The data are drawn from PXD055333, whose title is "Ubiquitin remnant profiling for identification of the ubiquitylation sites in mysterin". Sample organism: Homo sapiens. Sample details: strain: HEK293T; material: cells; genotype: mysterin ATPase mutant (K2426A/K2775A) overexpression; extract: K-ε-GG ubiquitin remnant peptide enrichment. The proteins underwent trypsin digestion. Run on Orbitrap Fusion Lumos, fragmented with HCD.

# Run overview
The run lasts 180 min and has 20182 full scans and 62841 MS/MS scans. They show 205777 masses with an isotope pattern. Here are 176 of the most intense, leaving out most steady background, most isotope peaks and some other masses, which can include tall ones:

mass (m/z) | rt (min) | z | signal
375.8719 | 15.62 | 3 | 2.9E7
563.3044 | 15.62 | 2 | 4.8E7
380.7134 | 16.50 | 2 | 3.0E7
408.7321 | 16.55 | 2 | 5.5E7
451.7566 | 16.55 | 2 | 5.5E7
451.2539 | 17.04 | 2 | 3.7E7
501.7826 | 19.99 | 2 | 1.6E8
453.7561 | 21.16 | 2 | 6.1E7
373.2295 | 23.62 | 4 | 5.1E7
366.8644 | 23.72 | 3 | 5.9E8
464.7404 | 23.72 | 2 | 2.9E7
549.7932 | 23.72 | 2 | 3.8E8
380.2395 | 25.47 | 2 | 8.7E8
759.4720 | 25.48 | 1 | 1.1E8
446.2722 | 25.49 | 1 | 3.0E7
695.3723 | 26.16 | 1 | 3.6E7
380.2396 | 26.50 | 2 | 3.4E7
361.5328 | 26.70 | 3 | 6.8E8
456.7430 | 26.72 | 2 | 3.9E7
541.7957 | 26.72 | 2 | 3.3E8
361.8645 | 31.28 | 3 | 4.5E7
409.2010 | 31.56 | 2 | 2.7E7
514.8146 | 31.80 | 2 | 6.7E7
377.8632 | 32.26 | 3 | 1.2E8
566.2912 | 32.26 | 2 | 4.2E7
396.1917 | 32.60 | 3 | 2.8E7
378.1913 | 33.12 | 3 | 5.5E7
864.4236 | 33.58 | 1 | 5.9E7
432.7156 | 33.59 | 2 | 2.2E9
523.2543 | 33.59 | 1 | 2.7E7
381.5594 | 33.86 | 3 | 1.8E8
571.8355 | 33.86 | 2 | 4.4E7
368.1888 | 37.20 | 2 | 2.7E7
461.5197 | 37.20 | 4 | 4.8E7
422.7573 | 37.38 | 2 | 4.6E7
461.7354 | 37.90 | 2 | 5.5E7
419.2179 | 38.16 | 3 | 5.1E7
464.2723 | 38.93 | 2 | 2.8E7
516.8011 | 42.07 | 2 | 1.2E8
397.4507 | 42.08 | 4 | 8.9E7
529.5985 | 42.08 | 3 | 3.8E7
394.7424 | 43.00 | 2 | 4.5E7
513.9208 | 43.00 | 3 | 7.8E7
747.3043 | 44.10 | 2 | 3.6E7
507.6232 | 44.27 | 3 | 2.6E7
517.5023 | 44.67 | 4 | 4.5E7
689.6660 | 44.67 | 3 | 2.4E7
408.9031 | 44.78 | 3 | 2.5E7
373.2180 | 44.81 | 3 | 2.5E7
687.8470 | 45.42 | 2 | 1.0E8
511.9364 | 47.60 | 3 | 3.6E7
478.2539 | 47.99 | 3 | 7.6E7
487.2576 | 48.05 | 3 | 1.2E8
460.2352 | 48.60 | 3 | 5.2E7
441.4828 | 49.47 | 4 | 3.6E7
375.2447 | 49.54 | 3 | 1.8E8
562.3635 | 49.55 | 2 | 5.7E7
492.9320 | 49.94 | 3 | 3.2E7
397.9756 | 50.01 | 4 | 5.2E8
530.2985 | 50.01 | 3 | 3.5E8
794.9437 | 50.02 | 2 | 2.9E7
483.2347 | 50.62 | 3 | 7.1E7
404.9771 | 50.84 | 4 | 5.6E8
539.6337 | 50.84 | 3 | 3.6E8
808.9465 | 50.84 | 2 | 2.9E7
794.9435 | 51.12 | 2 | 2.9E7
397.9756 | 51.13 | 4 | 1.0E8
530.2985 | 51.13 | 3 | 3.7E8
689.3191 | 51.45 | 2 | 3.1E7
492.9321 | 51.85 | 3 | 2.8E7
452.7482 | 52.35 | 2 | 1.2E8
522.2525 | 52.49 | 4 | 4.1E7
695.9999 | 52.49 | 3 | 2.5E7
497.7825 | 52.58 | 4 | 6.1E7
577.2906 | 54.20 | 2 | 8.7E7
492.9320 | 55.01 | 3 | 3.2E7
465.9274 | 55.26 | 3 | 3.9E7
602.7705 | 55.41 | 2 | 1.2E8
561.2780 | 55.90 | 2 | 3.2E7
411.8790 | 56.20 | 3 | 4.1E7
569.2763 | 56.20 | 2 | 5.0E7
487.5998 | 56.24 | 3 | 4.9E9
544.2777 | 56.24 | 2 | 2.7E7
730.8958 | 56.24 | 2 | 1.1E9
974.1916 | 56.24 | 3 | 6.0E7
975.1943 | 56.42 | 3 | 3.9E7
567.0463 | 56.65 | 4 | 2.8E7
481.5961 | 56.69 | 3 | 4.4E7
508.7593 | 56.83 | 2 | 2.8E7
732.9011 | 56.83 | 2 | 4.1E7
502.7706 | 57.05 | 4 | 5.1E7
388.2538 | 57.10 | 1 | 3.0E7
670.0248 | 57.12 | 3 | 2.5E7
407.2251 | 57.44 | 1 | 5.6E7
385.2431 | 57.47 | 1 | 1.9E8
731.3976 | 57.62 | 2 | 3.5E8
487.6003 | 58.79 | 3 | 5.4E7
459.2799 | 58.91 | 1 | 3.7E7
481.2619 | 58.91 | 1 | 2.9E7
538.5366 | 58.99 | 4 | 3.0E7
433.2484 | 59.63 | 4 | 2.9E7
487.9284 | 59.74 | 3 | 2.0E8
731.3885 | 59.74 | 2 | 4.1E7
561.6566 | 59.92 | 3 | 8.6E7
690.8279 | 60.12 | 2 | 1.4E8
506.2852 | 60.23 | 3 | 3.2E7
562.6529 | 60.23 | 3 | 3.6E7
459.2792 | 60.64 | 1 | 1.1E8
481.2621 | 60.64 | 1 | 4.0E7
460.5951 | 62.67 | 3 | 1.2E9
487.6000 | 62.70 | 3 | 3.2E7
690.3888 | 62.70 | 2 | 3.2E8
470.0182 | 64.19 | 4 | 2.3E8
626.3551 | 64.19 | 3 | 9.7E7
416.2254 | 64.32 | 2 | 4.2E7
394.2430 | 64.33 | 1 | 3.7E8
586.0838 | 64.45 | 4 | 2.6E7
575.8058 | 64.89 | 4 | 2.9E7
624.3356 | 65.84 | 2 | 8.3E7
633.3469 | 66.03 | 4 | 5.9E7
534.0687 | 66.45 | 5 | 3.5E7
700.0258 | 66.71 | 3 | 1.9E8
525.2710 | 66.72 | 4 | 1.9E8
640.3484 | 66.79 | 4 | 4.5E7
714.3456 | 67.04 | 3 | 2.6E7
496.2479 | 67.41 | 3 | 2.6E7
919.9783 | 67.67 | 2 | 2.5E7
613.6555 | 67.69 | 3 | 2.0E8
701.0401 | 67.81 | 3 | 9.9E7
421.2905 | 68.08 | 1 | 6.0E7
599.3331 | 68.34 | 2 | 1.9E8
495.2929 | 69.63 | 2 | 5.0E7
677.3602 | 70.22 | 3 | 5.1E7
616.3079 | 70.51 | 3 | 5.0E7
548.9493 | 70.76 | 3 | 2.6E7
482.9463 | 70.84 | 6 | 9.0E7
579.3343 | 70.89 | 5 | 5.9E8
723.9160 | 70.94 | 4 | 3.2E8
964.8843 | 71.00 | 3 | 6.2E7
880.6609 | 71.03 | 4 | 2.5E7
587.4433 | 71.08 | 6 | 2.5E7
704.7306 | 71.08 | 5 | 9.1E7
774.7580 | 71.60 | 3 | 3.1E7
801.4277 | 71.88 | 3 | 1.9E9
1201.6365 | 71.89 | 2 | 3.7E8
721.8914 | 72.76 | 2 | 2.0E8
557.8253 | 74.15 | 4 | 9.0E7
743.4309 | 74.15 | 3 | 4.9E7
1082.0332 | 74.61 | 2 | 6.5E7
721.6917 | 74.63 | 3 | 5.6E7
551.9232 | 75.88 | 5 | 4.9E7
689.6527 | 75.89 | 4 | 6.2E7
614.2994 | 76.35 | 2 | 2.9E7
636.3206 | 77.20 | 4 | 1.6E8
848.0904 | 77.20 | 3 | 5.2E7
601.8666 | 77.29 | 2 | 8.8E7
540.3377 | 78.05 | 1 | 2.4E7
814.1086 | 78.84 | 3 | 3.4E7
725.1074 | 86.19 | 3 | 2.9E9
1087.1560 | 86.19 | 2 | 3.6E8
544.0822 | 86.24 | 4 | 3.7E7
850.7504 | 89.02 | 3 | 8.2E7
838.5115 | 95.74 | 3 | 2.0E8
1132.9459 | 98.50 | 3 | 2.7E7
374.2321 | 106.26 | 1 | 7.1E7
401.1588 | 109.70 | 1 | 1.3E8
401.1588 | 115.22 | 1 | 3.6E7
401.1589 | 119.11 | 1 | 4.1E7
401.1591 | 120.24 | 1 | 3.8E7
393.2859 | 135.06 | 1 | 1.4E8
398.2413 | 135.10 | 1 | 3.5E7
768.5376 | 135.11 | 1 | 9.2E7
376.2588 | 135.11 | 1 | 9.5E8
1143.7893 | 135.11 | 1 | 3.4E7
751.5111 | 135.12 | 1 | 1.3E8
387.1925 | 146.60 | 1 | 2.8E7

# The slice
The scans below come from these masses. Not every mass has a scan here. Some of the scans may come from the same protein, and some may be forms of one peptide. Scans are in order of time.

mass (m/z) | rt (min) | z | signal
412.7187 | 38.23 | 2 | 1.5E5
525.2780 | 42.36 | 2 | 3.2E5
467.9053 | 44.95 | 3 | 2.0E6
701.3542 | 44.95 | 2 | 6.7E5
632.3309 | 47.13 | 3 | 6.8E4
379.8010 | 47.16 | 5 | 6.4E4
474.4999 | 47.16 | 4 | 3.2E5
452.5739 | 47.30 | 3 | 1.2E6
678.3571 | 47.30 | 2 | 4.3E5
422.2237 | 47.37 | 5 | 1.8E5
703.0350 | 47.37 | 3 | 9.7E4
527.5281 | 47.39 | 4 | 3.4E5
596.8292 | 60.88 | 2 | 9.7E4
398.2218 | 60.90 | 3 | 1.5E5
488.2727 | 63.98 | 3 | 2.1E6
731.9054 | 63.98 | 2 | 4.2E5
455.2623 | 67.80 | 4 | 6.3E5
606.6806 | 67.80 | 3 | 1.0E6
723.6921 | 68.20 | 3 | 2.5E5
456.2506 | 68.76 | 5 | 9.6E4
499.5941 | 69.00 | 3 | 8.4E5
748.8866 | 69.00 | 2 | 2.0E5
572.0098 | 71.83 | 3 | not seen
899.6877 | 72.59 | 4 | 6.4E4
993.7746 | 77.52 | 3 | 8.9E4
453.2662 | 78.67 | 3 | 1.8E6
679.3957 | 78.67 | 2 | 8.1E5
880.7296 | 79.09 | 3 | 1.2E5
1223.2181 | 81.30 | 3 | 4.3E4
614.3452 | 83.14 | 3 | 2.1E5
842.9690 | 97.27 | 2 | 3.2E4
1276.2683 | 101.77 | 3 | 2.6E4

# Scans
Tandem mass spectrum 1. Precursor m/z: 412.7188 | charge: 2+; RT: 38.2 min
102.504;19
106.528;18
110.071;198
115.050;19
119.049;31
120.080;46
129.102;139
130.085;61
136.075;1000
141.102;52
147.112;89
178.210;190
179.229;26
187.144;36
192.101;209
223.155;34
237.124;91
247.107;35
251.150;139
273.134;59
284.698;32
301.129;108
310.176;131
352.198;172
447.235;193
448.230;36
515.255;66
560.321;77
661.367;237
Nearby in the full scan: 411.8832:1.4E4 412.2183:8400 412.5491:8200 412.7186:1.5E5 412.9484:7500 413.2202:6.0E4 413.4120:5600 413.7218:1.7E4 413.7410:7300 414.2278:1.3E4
Annotated peaks: no ion series assigned
First choice: none found

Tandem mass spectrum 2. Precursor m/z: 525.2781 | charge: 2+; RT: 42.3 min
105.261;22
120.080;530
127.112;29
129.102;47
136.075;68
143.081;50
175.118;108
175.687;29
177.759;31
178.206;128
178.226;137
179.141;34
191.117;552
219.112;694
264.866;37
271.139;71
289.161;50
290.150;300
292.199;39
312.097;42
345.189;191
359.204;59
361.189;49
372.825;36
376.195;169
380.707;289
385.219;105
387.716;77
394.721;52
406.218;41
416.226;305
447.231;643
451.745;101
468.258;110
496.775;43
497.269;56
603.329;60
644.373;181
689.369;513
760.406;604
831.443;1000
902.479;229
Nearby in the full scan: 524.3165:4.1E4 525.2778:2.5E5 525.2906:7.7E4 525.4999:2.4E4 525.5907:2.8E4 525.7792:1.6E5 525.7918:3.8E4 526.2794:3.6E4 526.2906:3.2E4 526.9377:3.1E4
Annotated peaks: 175.118 = y1 +R, 760.406 = y6, 380.707 = y6^2+, 831.443 = y7 +A, 416.226 = y7^2+, 219.112 = b2 +AF, 290.150 = b3 +A, 385.219 = y3-17, 191.117 = a2, 120.080 = Imm-F
First choice: AFADRSNLR
Assignment confidence: 0.55
Other candidates: none of these, 0.45

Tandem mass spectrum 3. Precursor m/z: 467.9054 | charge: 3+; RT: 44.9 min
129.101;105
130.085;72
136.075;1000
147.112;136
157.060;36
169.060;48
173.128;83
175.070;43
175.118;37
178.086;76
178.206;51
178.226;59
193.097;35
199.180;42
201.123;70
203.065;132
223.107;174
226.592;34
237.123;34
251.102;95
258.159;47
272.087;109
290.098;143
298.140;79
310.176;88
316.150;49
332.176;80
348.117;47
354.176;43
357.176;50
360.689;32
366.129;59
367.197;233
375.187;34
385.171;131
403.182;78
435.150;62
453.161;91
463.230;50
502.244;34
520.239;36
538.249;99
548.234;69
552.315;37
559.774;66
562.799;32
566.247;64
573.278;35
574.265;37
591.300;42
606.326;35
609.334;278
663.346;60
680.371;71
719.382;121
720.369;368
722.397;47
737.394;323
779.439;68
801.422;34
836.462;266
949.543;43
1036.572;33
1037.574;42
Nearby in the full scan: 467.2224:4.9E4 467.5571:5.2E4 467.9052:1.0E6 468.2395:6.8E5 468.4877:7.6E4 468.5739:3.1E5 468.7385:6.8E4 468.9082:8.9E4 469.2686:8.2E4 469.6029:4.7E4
Annotated peaks: 147.112 = y1 +K, 310.176 = y2 +Y, 367.197 = y3 +G, 609.334 = y4 +K[GG], 737.394 = y5 +Q, 836.462 = y6 +V, 949.543 = y7 +L, 1036.572 = y8 +S, 251.102 = b2 +YS, 366.129 = b3 +D, 453.161 = b4 +S, 566.247 = b5 +L, 129.101 = y1-18, 130.085 = y1-17, 720.369 = y5-17, 360.689 = y5-17^2+, 348.117 = b3-18, 435.150 = b4-18, 548.234 = b5-18, 223.107 = a2, 538.249 = a5, 173.128 = SL-28 internal, 175.070 = SD-28 internal, 201.123 = SL internal, 203.065 = SD internal, 272.087 = SDS-18 internal, 290.098 = SDS internal, 298.140 = DSL-18 internal, 316.150 = DSL internal, 403.182 = SDSL internal, 463.230 = K[GG]GY internal, 136.075 = Imm-Y, 1037.574 = y8 isotope
First choice: YSDSLVQK[GG]GYK
Assignment confidence: 0.99

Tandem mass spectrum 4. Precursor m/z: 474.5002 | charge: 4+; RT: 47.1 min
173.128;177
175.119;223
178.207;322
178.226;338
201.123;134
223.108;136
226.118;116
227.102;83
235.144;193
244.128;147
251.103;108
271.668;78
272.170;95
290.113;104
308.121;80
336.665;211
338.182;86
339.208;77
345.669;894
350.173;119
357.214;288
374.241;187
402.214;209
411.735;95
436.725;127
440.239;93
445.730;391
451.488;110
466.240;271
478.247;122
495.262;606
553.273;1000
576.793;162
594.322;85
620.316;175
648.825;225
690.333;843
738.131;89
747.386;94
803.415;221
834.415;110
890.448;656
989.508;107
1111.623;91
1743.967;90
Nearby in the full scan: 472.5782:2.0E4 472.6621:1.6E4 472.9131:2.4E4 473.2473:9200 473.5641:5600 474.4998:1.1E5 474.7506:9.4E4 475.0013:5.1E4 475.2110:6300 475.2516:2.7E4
Annotated peaks: 175.119 = y1 +R, 466.240 = y4 +SGF, 553.273 = y5 +S, 690.333 = y6 +H, 345.669 = y6^2+, 803.415 = y7 +I, 402.214 = y7^2+, 890.448 = y8 +S, 445.730 = y8^2+, 989.508 = y9 +V, 495.262 = y9^2+, 576.793 = y10^2+ +Y, 620.316 = y11^2+ +S, 648.825 = y12^2+ +G, 244.128 = b2 +KD, 357.214 = b3 +I, 336.665 = y6-18^2+, 436.725 = y8-18^2+, 226.118 = b2-18, 227.102 = b2-17, 339.208 = b3-18, 594.322 = b10-18^2+, 173.128 = SI-28 internal, 201.123 = SI internal, 223.108 = SY-28 internal, 251.103 = SY internal, 338.182 = SIH internal, 350.173 = SYV internal
First choice: KDIK[GG]GSYVSIHSSGFR
Assignment confidence: 0.99

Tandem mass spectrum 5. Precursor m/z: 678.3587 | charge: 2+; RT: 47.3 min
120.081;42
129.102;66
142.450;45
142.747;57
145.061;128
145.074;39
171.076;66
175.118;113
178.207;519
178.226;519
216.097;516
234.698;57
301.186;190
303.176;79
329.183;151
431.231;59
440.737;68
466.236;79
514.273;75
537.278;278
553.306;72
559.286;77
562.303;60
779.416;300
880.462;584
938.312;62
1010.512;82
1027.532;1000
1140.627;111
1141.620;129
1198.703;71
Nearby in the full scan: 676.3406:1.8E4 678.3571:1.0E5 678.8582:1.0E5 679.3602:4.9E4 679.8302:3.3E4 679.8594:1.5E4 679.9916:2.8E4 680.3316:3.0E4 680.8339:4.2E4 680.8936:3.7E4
Annotated peaks: 175.118 = y1 +R, 303.176 = y2 +Q, 466.236 = y3 +Y, 537.278 = y4 +A, 779.416 = y5 +K[GG], 880.462 = y6 +T, 440.737 = y6^2+, 1027.532 = y7 +F, 514.273 = y7^2+, 1140.627 = y8 +I, 145.061 = b2 +SG, 216.097 = b3 +A, 329.183 = b4 +I, 1010.512 = y7-17, 562.303 = y8-17^2+, 559.286 = b6-18, 301.186 = a4, 120.081 = Imm-F, 1141.620 = y8 isotope
First choice: SGAIFTK[GG]AYQR
Assignment confidence: 0.99

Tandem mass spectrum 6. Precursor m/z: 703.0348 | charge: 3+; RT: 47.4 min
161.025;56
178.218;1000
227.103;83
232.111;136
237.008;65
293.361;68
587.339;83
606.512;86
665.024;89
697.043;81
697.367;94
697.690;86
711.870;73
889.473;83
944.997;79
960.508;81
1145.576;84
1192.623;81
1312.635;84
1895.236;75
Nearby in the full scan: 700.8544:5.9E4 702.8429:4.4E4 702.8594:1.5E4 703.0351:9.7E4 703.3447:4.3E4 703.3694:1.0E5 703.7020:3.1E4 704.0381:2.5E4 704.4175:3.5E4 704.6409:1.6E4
Annotated peaks: 587.339 = y5, 711.870 = y13^2+, 889.473 = y15^2+ +K[GG]I, 665.024 = y17^3+ +SQ, 1312.635 = b11, 944.997 = y16-17^2+, 697.043 = precursor-18^3+, 697.367 = precursor-17^3+
First choice: NSQK[GG]IDRLDGAHAPELTK
Assignment confidence: 0.60
Other candidates: none of these, 0.40

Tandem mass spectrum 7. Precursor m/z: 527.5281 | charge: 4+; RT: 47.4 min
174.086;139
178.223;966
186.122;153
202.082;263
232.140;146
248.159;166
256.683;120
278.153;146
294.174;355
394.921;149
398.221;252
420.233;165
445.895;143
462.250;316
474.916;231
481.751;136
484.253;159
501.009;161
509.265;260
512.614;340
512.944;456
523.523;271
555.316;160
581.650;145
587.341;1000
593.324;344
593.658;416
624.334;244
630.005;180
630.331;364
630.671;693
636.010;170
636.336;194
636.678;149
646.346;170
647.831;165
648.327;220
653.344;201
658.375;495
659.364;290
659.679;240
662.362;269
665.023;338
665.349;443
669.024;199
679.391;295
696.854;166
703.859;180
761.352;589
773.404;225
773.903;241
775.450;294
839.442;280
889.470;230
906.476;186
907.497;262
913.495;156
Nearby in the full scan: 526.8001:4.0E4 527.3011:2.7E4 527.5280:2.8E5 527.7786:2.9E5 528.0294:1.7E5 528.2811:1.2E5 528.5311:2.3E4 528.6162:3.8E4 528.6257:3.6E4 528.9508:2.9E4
Annotated peaks: 248.159 = y2 +TK, 587.341 = y5 +PEL, 294.174 = y5^2+, 658.375 = y6 +A, 398.221 = y7^2+ +H, 462.250 = y9^2+ +GA, 474.916 = y13^3+, 512.614 = y14^3+ +I, 889.470 = y15^2+ +K[GG], 593.324 = y15^3+, 636.010 = y16^3+ +Q, 665.023 = y17^3+ +S, 202.082 = b2 +NS, 906.476 = y9-17, 647.831 = b11-18^2+, 648.327 = b11-17^2+, 174.086 = a2, 512.944 = y14^3+ isotope, 593.658 = y15^3+ isotope
First choice: NSQK[GG]IDRLDGAHAPELTK
Assignment confidence: 0.99

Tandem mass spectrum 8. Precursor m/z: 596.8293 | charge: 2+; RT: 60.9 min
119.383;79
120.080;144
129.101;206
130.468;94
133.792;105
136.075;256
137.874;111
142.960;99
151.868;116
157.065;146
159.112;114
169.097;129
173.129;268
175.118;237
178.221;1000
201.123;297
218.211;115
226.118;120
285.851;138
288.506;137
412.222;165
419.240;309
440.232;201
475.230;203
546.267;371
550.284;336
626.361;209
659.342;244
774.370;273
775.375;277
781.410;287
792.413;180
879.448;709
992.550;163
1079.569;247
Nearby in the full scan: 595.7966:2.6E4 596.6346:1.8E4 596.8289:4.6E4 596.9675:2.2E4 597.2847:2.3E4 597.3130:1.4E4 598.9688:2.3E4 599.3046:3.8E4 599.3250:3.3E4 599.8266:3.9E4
Annotated peaks: 175.118 = y1 +R, 419.240 = y3 +PF, 550.284 = y4 +M, 792.413 = y5 +K[GG], 879.448 = y6 +S, 440.232 = y6^2+, 992.550 = y7 +L, 1079.569 = y8 +S, 201.123 = b2 +LS, 626.361 = b5-17, 173.129 = a2, 120.080 = Imm-F
First choice: LSLSK[GG]MPFR
Assignment confidence: 0.99

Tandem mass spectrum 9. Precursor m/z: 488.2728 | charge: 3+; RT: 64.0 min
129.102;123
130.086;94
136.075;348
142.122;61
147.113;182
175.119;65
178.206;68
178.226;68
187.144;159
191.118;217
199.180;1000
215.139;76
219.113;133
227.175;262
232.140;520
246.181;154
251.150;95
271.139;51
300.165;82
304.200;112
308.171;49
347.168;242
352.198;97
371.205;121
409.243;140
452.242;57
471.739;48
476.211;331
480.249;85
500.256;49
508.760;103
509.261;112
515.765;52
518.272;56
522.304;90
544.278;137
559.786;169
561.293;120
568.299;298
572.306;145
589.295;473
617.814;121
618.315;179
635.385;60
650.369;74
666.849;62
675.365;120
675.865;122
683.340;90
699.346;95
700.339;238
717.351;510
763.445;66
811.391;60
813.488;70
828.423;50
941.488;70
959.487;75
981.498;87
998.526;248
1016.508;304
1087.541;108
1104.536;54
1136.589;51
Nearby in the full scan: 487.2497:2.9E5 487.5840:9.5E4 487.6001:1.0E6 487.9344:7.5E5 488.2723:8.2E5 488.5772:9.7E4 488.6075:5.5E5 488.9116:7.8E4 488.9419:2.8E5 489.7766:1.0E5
Annotated peaks: 147.113 = y1 +K, 246.181 = y2 +V, 409.243 = y3 +Y, 572.306 = y4 +Y, 828.423 = y6 +QQ, 998.526 = y8 +GL, 568.299 = y9^2+ +H, 675.365 = y11^2+ +TL, 215.139 = b2 +LT, 522.304 = b5 +LHG, 635.385 = b6 +L, 763.445 = b7 +Q, 129.102 = y1-18, 130.086 = y1-17, 683.340 = y5-17, 811.391 = y6-17, 981.498 = y8-17, 559.786 = y9-17^2+, 666.849 = y11-17^2+, 187.144 = a2, 308.171 = LHG internal, 352.198 = TLH internal, 136.075 = Imm-Y, 675.865 = y11^2+ isotope
First choice: LTLHGLQQYYVK
Assignment confidence: 0.99

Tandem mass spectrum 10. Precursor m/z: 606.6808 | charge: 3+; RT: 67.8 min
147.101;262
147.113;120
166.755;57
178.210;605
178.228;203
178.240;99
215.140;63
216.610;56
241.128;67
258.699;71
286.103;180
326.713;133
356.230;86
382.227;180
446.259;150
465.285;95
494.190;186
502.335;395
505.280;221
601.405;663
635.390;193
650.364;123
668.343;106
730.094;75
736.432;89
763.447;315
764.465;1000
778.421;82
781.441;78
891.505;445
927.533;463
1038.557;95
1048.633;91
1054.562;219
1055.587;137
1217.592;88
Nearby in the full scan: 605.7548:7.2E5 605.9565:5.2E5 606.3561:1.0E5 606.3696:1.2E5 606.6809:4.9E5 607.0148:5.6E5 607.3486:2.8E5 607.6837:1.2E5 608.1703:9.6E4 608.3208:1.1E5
Compared with scan 9, this peptide measures about 355.22 Da heavier. The peaks in common include that scan's b2, b6, b7 and y1. Moved by the same mass: that scan's y2 to 601.405 (y4 here), y3 to 764.465 (y5 here), y4 to 927.533 (y6 here).
Annotated peaks: 147.113 = y1 +K, 502.335 = y3 +K[GG]L, 601.405 = y4 +V, 764.465 = y5 +Y, 927.533 = y6 +Y, 1055.587 = y7 +Q, 215.140 = b2 +LT, 465.285 = b4 +LH, 635.390 = b6 +GL, 763.447 = b7 +Q, 382.227 = b7^2+, 891.505 = b8 +Q, 446.259 = b8^2+, 1054.562 = b9 +Y, 1038.557 = y7-17, 356.230 = K[GG]L internal, 505.280 = YVK[GG] internal, 668.343 = YYVK[GG] internal
First choice: LTLHGLQQYYVK[GG]LK
Assignment confidence: 0.98

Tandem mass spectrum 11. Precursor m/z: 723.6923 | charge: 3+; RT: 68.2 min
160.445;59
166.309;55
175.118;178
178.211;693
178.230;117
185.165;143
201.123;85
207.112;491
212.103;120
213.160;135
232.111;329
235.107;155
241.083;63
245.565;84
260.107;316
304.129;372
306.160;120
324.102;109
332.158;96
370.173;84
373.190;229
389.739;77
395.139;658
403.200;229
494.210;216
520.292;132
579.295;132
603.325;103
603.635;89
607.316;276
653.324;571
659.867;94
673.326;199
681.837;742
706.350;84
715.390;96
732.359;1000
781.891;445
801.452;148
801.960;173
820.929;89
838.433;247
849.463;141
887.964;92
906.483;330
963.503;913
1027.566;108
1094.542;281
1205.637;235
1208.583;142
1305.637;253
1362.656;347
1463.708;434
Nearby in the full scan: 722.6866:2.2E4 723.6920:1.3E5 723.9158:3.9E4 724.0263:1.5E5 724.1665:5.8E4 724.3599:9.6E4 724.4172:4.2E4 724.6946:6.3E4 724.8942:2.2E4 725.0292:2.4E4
Annotated peaks: 175.118 = y1 +R, 306.160 = y2 +M, 520.292 = y4 +TL, 607.316 = y5 +S, 849.463 = y6 +K[GG], 906.483 = y7 +G, 963.503 = y8 +G, 1094.542 = y9 +M, 1208.583 = y10 +N, 1305.637 = y11 +P, 653.324 = y11^2+, 1362.656 = y12 +G, 681.837 = y12^2+, 1463.708 = y13 +T, 732.359 = y13^2+, 838.433 = y15^2+ +LV, 887.964 = y16^2+ +V, 235.107 = b2 +AY, 395.139 = b3 +C[Carbamidomethyl], 494.210 = b4 +V, 706.350 = b6 +LV, 673.326 = y12-17^2+, 207.112 = a2, 185.165 = VL-28 internal, 201.123 = VT internal, 212.103 = PN internal, 213.160 = VL internal, 232.111 = C[Carbamidomethyl]V-28 internal, 260.107 = C[Carbamidomethyl]V internal, 324.102 = YC[Carbamidomethyl] internal, 370.173 = TGPN internal, 373.190 = C[Carbamidomethyl]VL internal
First choice: AYC[Carbamidomethyl]VLVTGPNMGGK[GG]STLMR
Assignment confidence: 0.99

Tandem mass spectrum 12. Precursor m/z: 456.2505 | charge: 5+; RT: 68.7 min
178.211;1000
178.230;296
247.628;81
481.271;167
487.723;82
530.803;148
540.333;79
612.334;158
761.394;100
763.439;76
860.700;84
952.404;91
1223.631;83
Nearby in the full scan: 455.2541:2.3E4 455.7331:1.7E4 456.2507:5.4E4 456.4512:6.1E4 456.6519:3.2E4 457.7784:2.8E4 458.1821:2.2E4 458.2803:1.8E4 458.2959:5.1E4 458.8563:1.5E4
Annotated peaks: 481.271 = y7^2+, 530.803 = y8^2+ +V, 612.334 = y9^2+ +Y, 763.439 = b7
First choice: LTLHGLQQYYVK[GG]LKDSEK
Assignment confidence: 0.40
Other candidates: LTLHGLQQYYVKLK[GG]DSEK, 0.10; LTLHGLQQYYVKLKDSEK[GG], 0.05; none of these, 0.45
The site of the modification is ambiguous.

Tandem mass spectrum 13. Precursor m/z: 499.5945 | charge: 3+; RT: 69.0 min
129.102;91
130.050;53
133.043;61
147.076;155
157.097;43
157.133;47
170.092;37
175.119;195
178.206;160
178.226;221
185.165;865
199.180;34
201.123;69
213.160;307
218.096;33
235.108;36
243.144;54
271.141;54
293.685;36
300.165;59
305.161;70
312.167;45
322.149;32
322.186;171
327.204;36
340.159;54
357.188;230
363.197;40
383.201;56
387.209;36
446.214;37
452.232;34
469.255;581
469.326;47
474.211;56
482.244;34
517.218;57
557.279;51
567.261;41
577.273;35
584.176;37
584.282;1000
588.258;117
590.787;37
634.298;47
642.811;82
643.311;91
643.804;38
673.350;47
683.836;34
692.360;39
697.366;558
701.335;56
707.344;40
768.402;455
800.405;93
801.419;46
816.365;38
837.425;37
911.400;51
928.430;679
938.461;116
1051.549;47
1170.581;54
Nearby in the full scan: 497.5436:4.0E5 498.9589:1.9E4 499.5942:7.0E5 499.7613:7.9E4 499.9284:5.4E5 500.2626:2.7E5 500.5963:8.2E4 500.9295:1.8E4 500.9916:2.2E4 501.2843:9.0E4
Annotated peaks: 175.119 = y1 +R, 322.186 = y2 +F, 469.255 = y3 +F, 584.282 = y4 +D, 697.366 = y5 +L, 768.402 = y6 +A, 928.430 = y7 +C[Carbamidomethyl], 1170.581 = y8 +K[GG], 642.811 = y9^2+ +N, 213.160 = b2 +LV, 327.204 = b3 +N, 800.405 = b6 +K[GG]C[Carbamidomethyl]A, 305.161 = y2-17, 452.232 = y3-17, 567.261 = y4-17, 911.400 = y7-17, 577.273 = y8-17^2+, 634.298 = y9-17^2+, 683.836 = y10-17^2+, 185.165 = a2, 357.188 = NK[GG] internal, 474.211 = K[GG]C[Carbamidomethyl]A internal, 517.218 = NK[GG]C[Carbamidomethyl] internal, 588.258 = NK[GG]C[Carbamidomethyl]A internal, 133.043 = Imm-C(cam), 643.311 = y9^2+ isotope
First choice: LVNK[GG]C[Carbamidomethyl]ALDFFR
Assignment confidence: 0.99

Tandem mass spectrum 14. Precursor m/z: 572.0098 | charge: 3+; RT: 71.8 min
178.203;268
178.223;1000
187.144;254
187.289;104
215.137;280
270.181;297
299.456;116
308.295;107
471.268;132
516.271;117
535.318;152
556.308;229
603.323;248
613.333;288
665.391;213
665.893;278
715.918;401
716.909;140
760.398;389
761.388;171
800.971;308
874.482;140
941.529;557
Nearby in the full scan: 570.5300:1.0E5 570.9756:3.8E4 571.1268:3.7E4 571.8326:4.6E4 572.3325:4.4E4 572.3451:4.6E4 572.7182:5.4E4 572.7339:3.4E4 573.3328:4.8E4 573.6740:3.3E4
Annotated peaks: 941.529 = y7, 471.268 = y7^2+, 535.318 = y8^2+ +K, 665.391 = y10^2+ +FL, 715.918 = y11^2+ +T, 800.971 = y13^2+ +GL, 665.893 = y10^2+ isotope
First choice: LGLTFLKPK[GG]VAAWR
Assignment confidence: 0.90

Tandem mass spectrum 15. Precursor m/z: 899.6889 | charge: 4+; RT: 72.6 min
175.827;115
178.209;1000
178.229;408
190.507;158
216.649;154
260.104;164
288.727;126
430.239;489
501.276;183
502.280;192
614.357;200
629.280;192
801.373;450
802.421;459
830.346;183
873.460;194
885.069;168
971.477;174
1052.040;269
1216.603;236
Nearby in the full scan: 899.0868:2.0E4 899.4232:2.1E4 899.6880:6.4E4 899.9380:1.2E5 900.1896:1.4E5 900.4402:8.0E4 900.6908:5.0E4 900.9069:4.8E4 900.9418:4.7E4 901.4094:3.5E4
Annotated peaks: 430.239 = y4, 501.276 = y5 +A, 614.357 = y6 +L, 802.421 = y8 +GM, 873.460 = y9 +A, 1216.603 = y13, 260.104 = b2 +MQ
First choice: MQTDKPFDQTTISLQMGTNK[GG]GASQAGMLAPGTR
Assignment confidence: 0.45
Other candidates: MQTDK[GG]PFDQTTISLQMGTNKGASQAGMLAPGTR, 0.40
The site of the modification is ambiguous.

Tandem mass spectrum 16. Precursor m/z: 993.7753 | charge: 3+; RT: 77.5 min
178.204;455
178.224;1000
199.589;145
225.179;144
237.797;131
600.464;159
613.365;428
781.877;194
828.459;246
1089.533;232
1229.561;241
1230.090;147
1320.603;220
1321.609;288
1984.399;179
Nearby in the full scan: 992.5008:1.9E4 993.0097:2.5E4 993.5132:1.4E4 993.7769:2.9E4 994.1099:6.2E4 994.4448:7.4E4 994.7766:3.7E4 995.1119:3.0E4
Annotated peaks: 613.365 = y5, 828.459 = y7 +SQ, 1089.533 = y9 +TC[Carbamidomethyl], 1320.603 = y11 +C[Carbamidomethyl]A, 781.877 = y12^2+ +K[GG], 1321.609 = y11 isotope
First choice: AYC[Carbamidomethyl]EGC[Carbamidomethyl]YVATLEK[GG]C[Carbamidomethyl]ATC[Carbamidomethyl]SQPILDR
Assignment confidence: 0.60
Other candidates: none of these, 0.40

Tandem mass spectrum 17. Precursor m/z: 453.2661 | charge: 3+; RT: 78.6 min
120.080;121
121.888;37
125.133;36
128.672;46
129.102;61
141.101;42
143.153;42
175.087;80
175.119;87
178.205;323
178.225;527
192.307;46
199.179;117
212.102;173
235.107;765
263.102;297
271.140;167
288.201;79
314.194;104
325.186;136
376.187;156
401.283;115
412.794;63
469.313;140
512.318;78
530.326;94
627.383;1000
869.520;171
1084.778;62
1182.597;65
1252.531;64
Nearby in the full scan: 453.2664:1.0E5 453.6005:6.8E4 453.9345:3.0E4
Annotated peaks: 175.119 = y1 +R, 288.201 = y2 +L, 401.283 = y3 +L, 530.326 = y4 +E, 627.383 = y5 +P, 314.194 = y5^2+, 869.520 = y6 +K[GG], 263.102 = b2 +DF, 376.187 = b3 +L, 512.318 = y4-18, 235.107 = a2, 469.313 = LLK[GG] internal, 120.080 = Imm-F
First choice: DFLLK[GG]PELLR
Assignment confidence: 0.99

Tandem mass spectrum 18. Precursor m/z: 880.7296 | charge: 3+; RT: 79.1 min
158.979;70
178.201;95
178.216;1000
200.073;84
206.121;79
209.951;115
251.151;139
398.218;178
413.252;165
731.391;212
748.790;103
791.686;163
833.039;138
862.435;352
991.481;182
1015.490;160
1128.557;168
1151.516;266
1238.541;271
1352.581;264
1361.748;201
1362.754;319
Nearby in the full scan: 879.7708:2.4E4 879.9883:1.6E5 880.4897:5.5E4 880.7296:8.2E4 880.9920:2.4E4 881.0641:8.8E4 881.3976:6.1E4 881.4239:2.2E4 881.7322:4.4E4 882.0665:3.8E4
Annotated peaks: 731.391 = y6, 862.435 = y7 +M, 991.481 = y8 +E, 1151.516 = y9 +C[Carbamidomethyl], 1238.541 = y10 +S, 1352.581 = y11 +N, 413.252 = b3 +GLK[GG], 1015.490 = b8, 1128.557 = b9 +L
First choice: GLK[GG]GTWEELC[Carbamidomethyl]NSC[Carbamidomethyl]EMENEVLK
Assignment confidence: 0.90

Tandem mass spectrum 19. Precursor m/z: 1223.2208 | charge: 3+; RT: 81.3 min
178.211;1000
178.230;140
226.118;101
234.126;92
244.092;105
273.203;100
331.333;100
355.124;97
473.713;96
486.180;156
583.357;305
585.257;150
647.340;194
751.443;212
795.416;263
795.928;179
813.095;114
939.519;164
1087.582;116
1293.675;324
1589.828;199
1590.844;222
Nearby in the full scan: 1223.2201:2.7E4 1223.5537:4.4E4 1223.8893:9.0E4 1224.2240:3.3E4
Annotated peaks: 583.357 = y4, 751.443 = y6 +PA, 939.519 = y8 +ST, 1293.675 = y11 +PQE, 647.340 = y11^2+, 1589.828 = y14 +PQA, 795.416 = y14^2+, 486.180 = b4, 585.257 = b5 +V, 226.118 = PQ internal, 244.092 = QD internal, 1590.844 = y14 isotope
First choice: [Acetyl]-AEQDVENDLLDYDEEEEPQAPQESTPAPPK[GG]K
Assignment confidence: 0.55
Other candidates: none of these, 0.45

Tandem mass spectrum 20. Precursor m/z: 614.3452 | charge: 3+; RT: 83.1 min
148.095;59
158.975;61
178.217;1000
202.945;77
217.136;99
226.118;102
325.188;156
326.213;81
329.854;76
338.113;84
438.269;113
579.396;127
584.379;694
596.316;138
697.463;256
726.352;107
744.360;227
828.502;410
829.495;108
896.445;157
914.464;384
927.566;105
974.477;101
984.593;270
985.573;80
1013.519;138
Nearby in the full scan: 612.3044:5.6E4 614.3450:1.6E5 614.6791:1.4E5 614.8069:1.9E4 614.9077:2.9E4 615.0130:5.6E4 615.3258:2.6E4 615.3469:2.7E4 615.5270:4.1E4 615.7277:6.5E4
Annotated peaks: 584.379 = y5, 697.463 = y6 +L, 828.502 = y7 +M, 927.566 = y8 +V, 984.593 = y9 +G, 744.360 = b6, 914.464 = b8 +IG, 1013.519 = b9 +V, 726.352 = b6-18, 896.445 = b8-18, 226.118 = PQ internal, 325.188 = PQV internal, 438.269 = LPQV internal
First choice: EK[GG]LSDGIGVMLPQVLK
Assignment confidence: 0.90

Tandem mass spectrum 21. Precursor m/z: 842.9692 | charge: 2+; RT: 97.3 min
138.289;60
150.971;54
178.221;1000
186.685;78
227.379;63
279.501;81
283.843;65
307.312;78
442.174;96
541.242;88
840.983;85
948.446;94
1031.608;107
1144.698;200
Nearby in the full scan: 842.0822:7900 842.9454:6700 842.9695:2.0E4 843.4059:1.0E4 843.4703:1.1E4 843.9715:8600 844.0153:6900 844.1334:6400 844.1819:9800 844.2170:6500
Annotated peaks: 1031.608 = y8, 1144.698 = y9 +L, 442.174 = b4, 541.242 = b5 +V
First choice: [Gln->pyro-Glu]-QAVC[Carbamidomethyl]VLIEK[GG]LSLSK
Assignment confidence: 0.55
Other candidates: none of these, 0.45

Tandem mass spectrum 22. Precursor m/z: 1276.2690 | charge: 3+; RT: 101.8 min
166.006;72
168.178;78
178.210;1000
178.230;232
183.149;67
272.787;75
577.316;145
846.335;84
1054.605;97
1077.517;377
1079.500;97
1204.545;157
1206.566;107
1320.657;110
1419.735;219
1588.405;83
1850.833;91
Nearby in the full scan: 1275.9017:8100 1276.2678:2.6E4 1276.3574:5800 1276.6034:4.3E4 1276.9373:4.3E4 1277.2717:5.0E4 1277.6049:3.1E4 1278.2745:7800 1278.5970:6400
Annotated peaks: no ion series assigned
First choice: unassigned

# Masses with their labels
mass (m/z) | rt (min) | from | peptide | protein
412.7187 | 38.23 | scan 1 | unknown | -
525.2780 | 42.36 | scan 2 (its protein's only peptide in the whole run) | AFADRSNLR (uncertain) | SNAI1 (or a close relative), if the peptide is right (rests on one peptide)
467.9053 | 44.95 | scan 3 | YSDSLVQK[GG]GYK | MSH6
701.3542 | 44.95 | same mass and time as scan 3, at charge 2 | YSDSLVQK[GG]GYK | MSH6
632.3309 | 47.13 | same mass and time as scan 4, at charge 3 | KDIK[GG]GSYVSIHSSGFR | DDX39A
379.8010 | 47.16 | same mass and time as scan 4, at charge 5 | KDIK[GG]GSYVSIHSSGFR | DDX39A
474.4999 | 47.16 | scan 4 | KDIK[GG]GSYVSIHSSGFR | DDX39A
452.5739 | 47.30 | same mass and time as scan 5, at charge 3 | SGAIFTK[GG]AYQR | MSH6
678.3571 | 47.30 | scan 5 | SGAIFTK[GG]AYQR | MSH6
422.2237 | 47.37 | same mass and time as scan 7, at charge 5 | NSQK[GG]IDRLDGAHAPELTK | GLRX3
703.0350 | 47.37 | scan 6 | NSQK[GG]IDRLDGAHAPELTK (uncertain) | GLRX3, if the peptide is right
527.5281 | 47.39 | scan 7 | NSQK[GG]IDRLDGAHAPELTK | GLRX3
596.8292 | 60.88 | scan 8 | LSLSK[GG]MPFR | TBCD
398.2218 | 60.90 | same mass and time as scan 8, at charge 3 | LSLSK[GG]MPFR | TBCD
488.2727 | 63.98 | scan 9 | LTLHGLQQYYVK | DDX39A (or a close relative)
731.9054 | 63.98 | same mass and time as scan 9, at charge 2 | LTLHGLQQYYVK | DDX39A (or a close relative)
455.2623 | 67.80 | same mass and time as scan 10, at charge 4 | LTLHGLQQYYVK[GG]LK | DDX39A (or a close relative)
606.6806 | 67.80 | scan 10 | LTLHGLQQYYVK[GG]LK | DDX39A (or a close relative)
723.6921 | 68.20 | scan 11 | AYC[Carbamidomethyl]VLVTGPNMGGK[GG]STLMR | MSH6
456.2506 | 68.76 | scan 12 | LTLHGLQQYYVK[GG]LKDSEK (only a guess) | DDX39A, if the peptide is right
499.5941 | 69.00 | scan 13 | LVNK[GG]C[Carbamidomethyl]ALDFFR | NDUFA8
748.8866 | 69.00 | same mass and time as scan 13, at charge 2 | LVNK[GG]C[Carbamidomethyl]ALDFFR | NDUFA8
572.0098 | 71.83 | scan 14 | LGLTFLKPK[GG]VAAWR | TBCD
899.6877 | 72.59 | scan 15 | MQTDKPFDQTTISLQMGTNK[GG]GASQAGMLAPGTR (site uncertain) | CNN3
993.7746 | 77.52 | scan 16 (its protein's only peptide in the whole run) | AYC[Carbamidomethyl]EGC[Carbamidomethyl]YVATLEK[GG]C[Carbamidomethyl]ATC[Carbamidomethyl]SQPILDR (uncertain) | TRIP6, if the peptide is right (rests on one peptide)
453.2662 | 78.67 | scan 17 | DFLLK[GG]PELLR | DDX39A (or a close relative)
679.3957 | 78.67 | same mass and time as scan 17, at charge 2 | DFLLK[GG]PELLR | DDX39A (or a close relative)
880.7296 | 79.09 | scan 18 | GLK[GG]GTWEELC[Carbamidomethyl]NSC[Carbamidomethyl]EMENEVLK | ACSL3
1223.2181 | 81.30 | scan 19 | [Acetyl]-AEQDVENDLLDYDEEEEPQAPQESTPAPPK[GG]K (uncertain) | DDX39A, if the peptide is right
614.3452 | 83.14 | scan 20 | EK[GG]LSDGIGVMLPQVLK | MSH6
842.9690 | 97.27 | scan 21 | [Gln->pyro-Glu]-QAVC[Carbamidomethyl]VLIEK[GG]LSLSK (uncertain) | TBCD, if the peptide is right
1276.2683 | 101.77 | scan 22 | unknown | -

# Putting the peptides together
- Scans 3, 5, 11 and 20: 4 peptides of DNA mismatch repair protein Msh6 (MSH6, P52701). These scans cover residues 469-479, 645-660, 722-732 and 1127-1145 of its 1360 residues.
- Scans 4, 9, 10 and 17: 4 peptides of ATP-dependent RNA helicase DDX39A (DDX39A, O00148). These scans cover residues 32-57 and 256-269 of its 427 residues. 3 of the peptides could also come from a close relative. Scans 12 and 19 may belong here too.
- Scans 8 and 14: 2 peptides of Tubulin-specific chaperone D (TBCD, Q9BTW9). These scans cover residues 304-317 and 687-695 of its 1192 residues. Scan 21 may belong here too.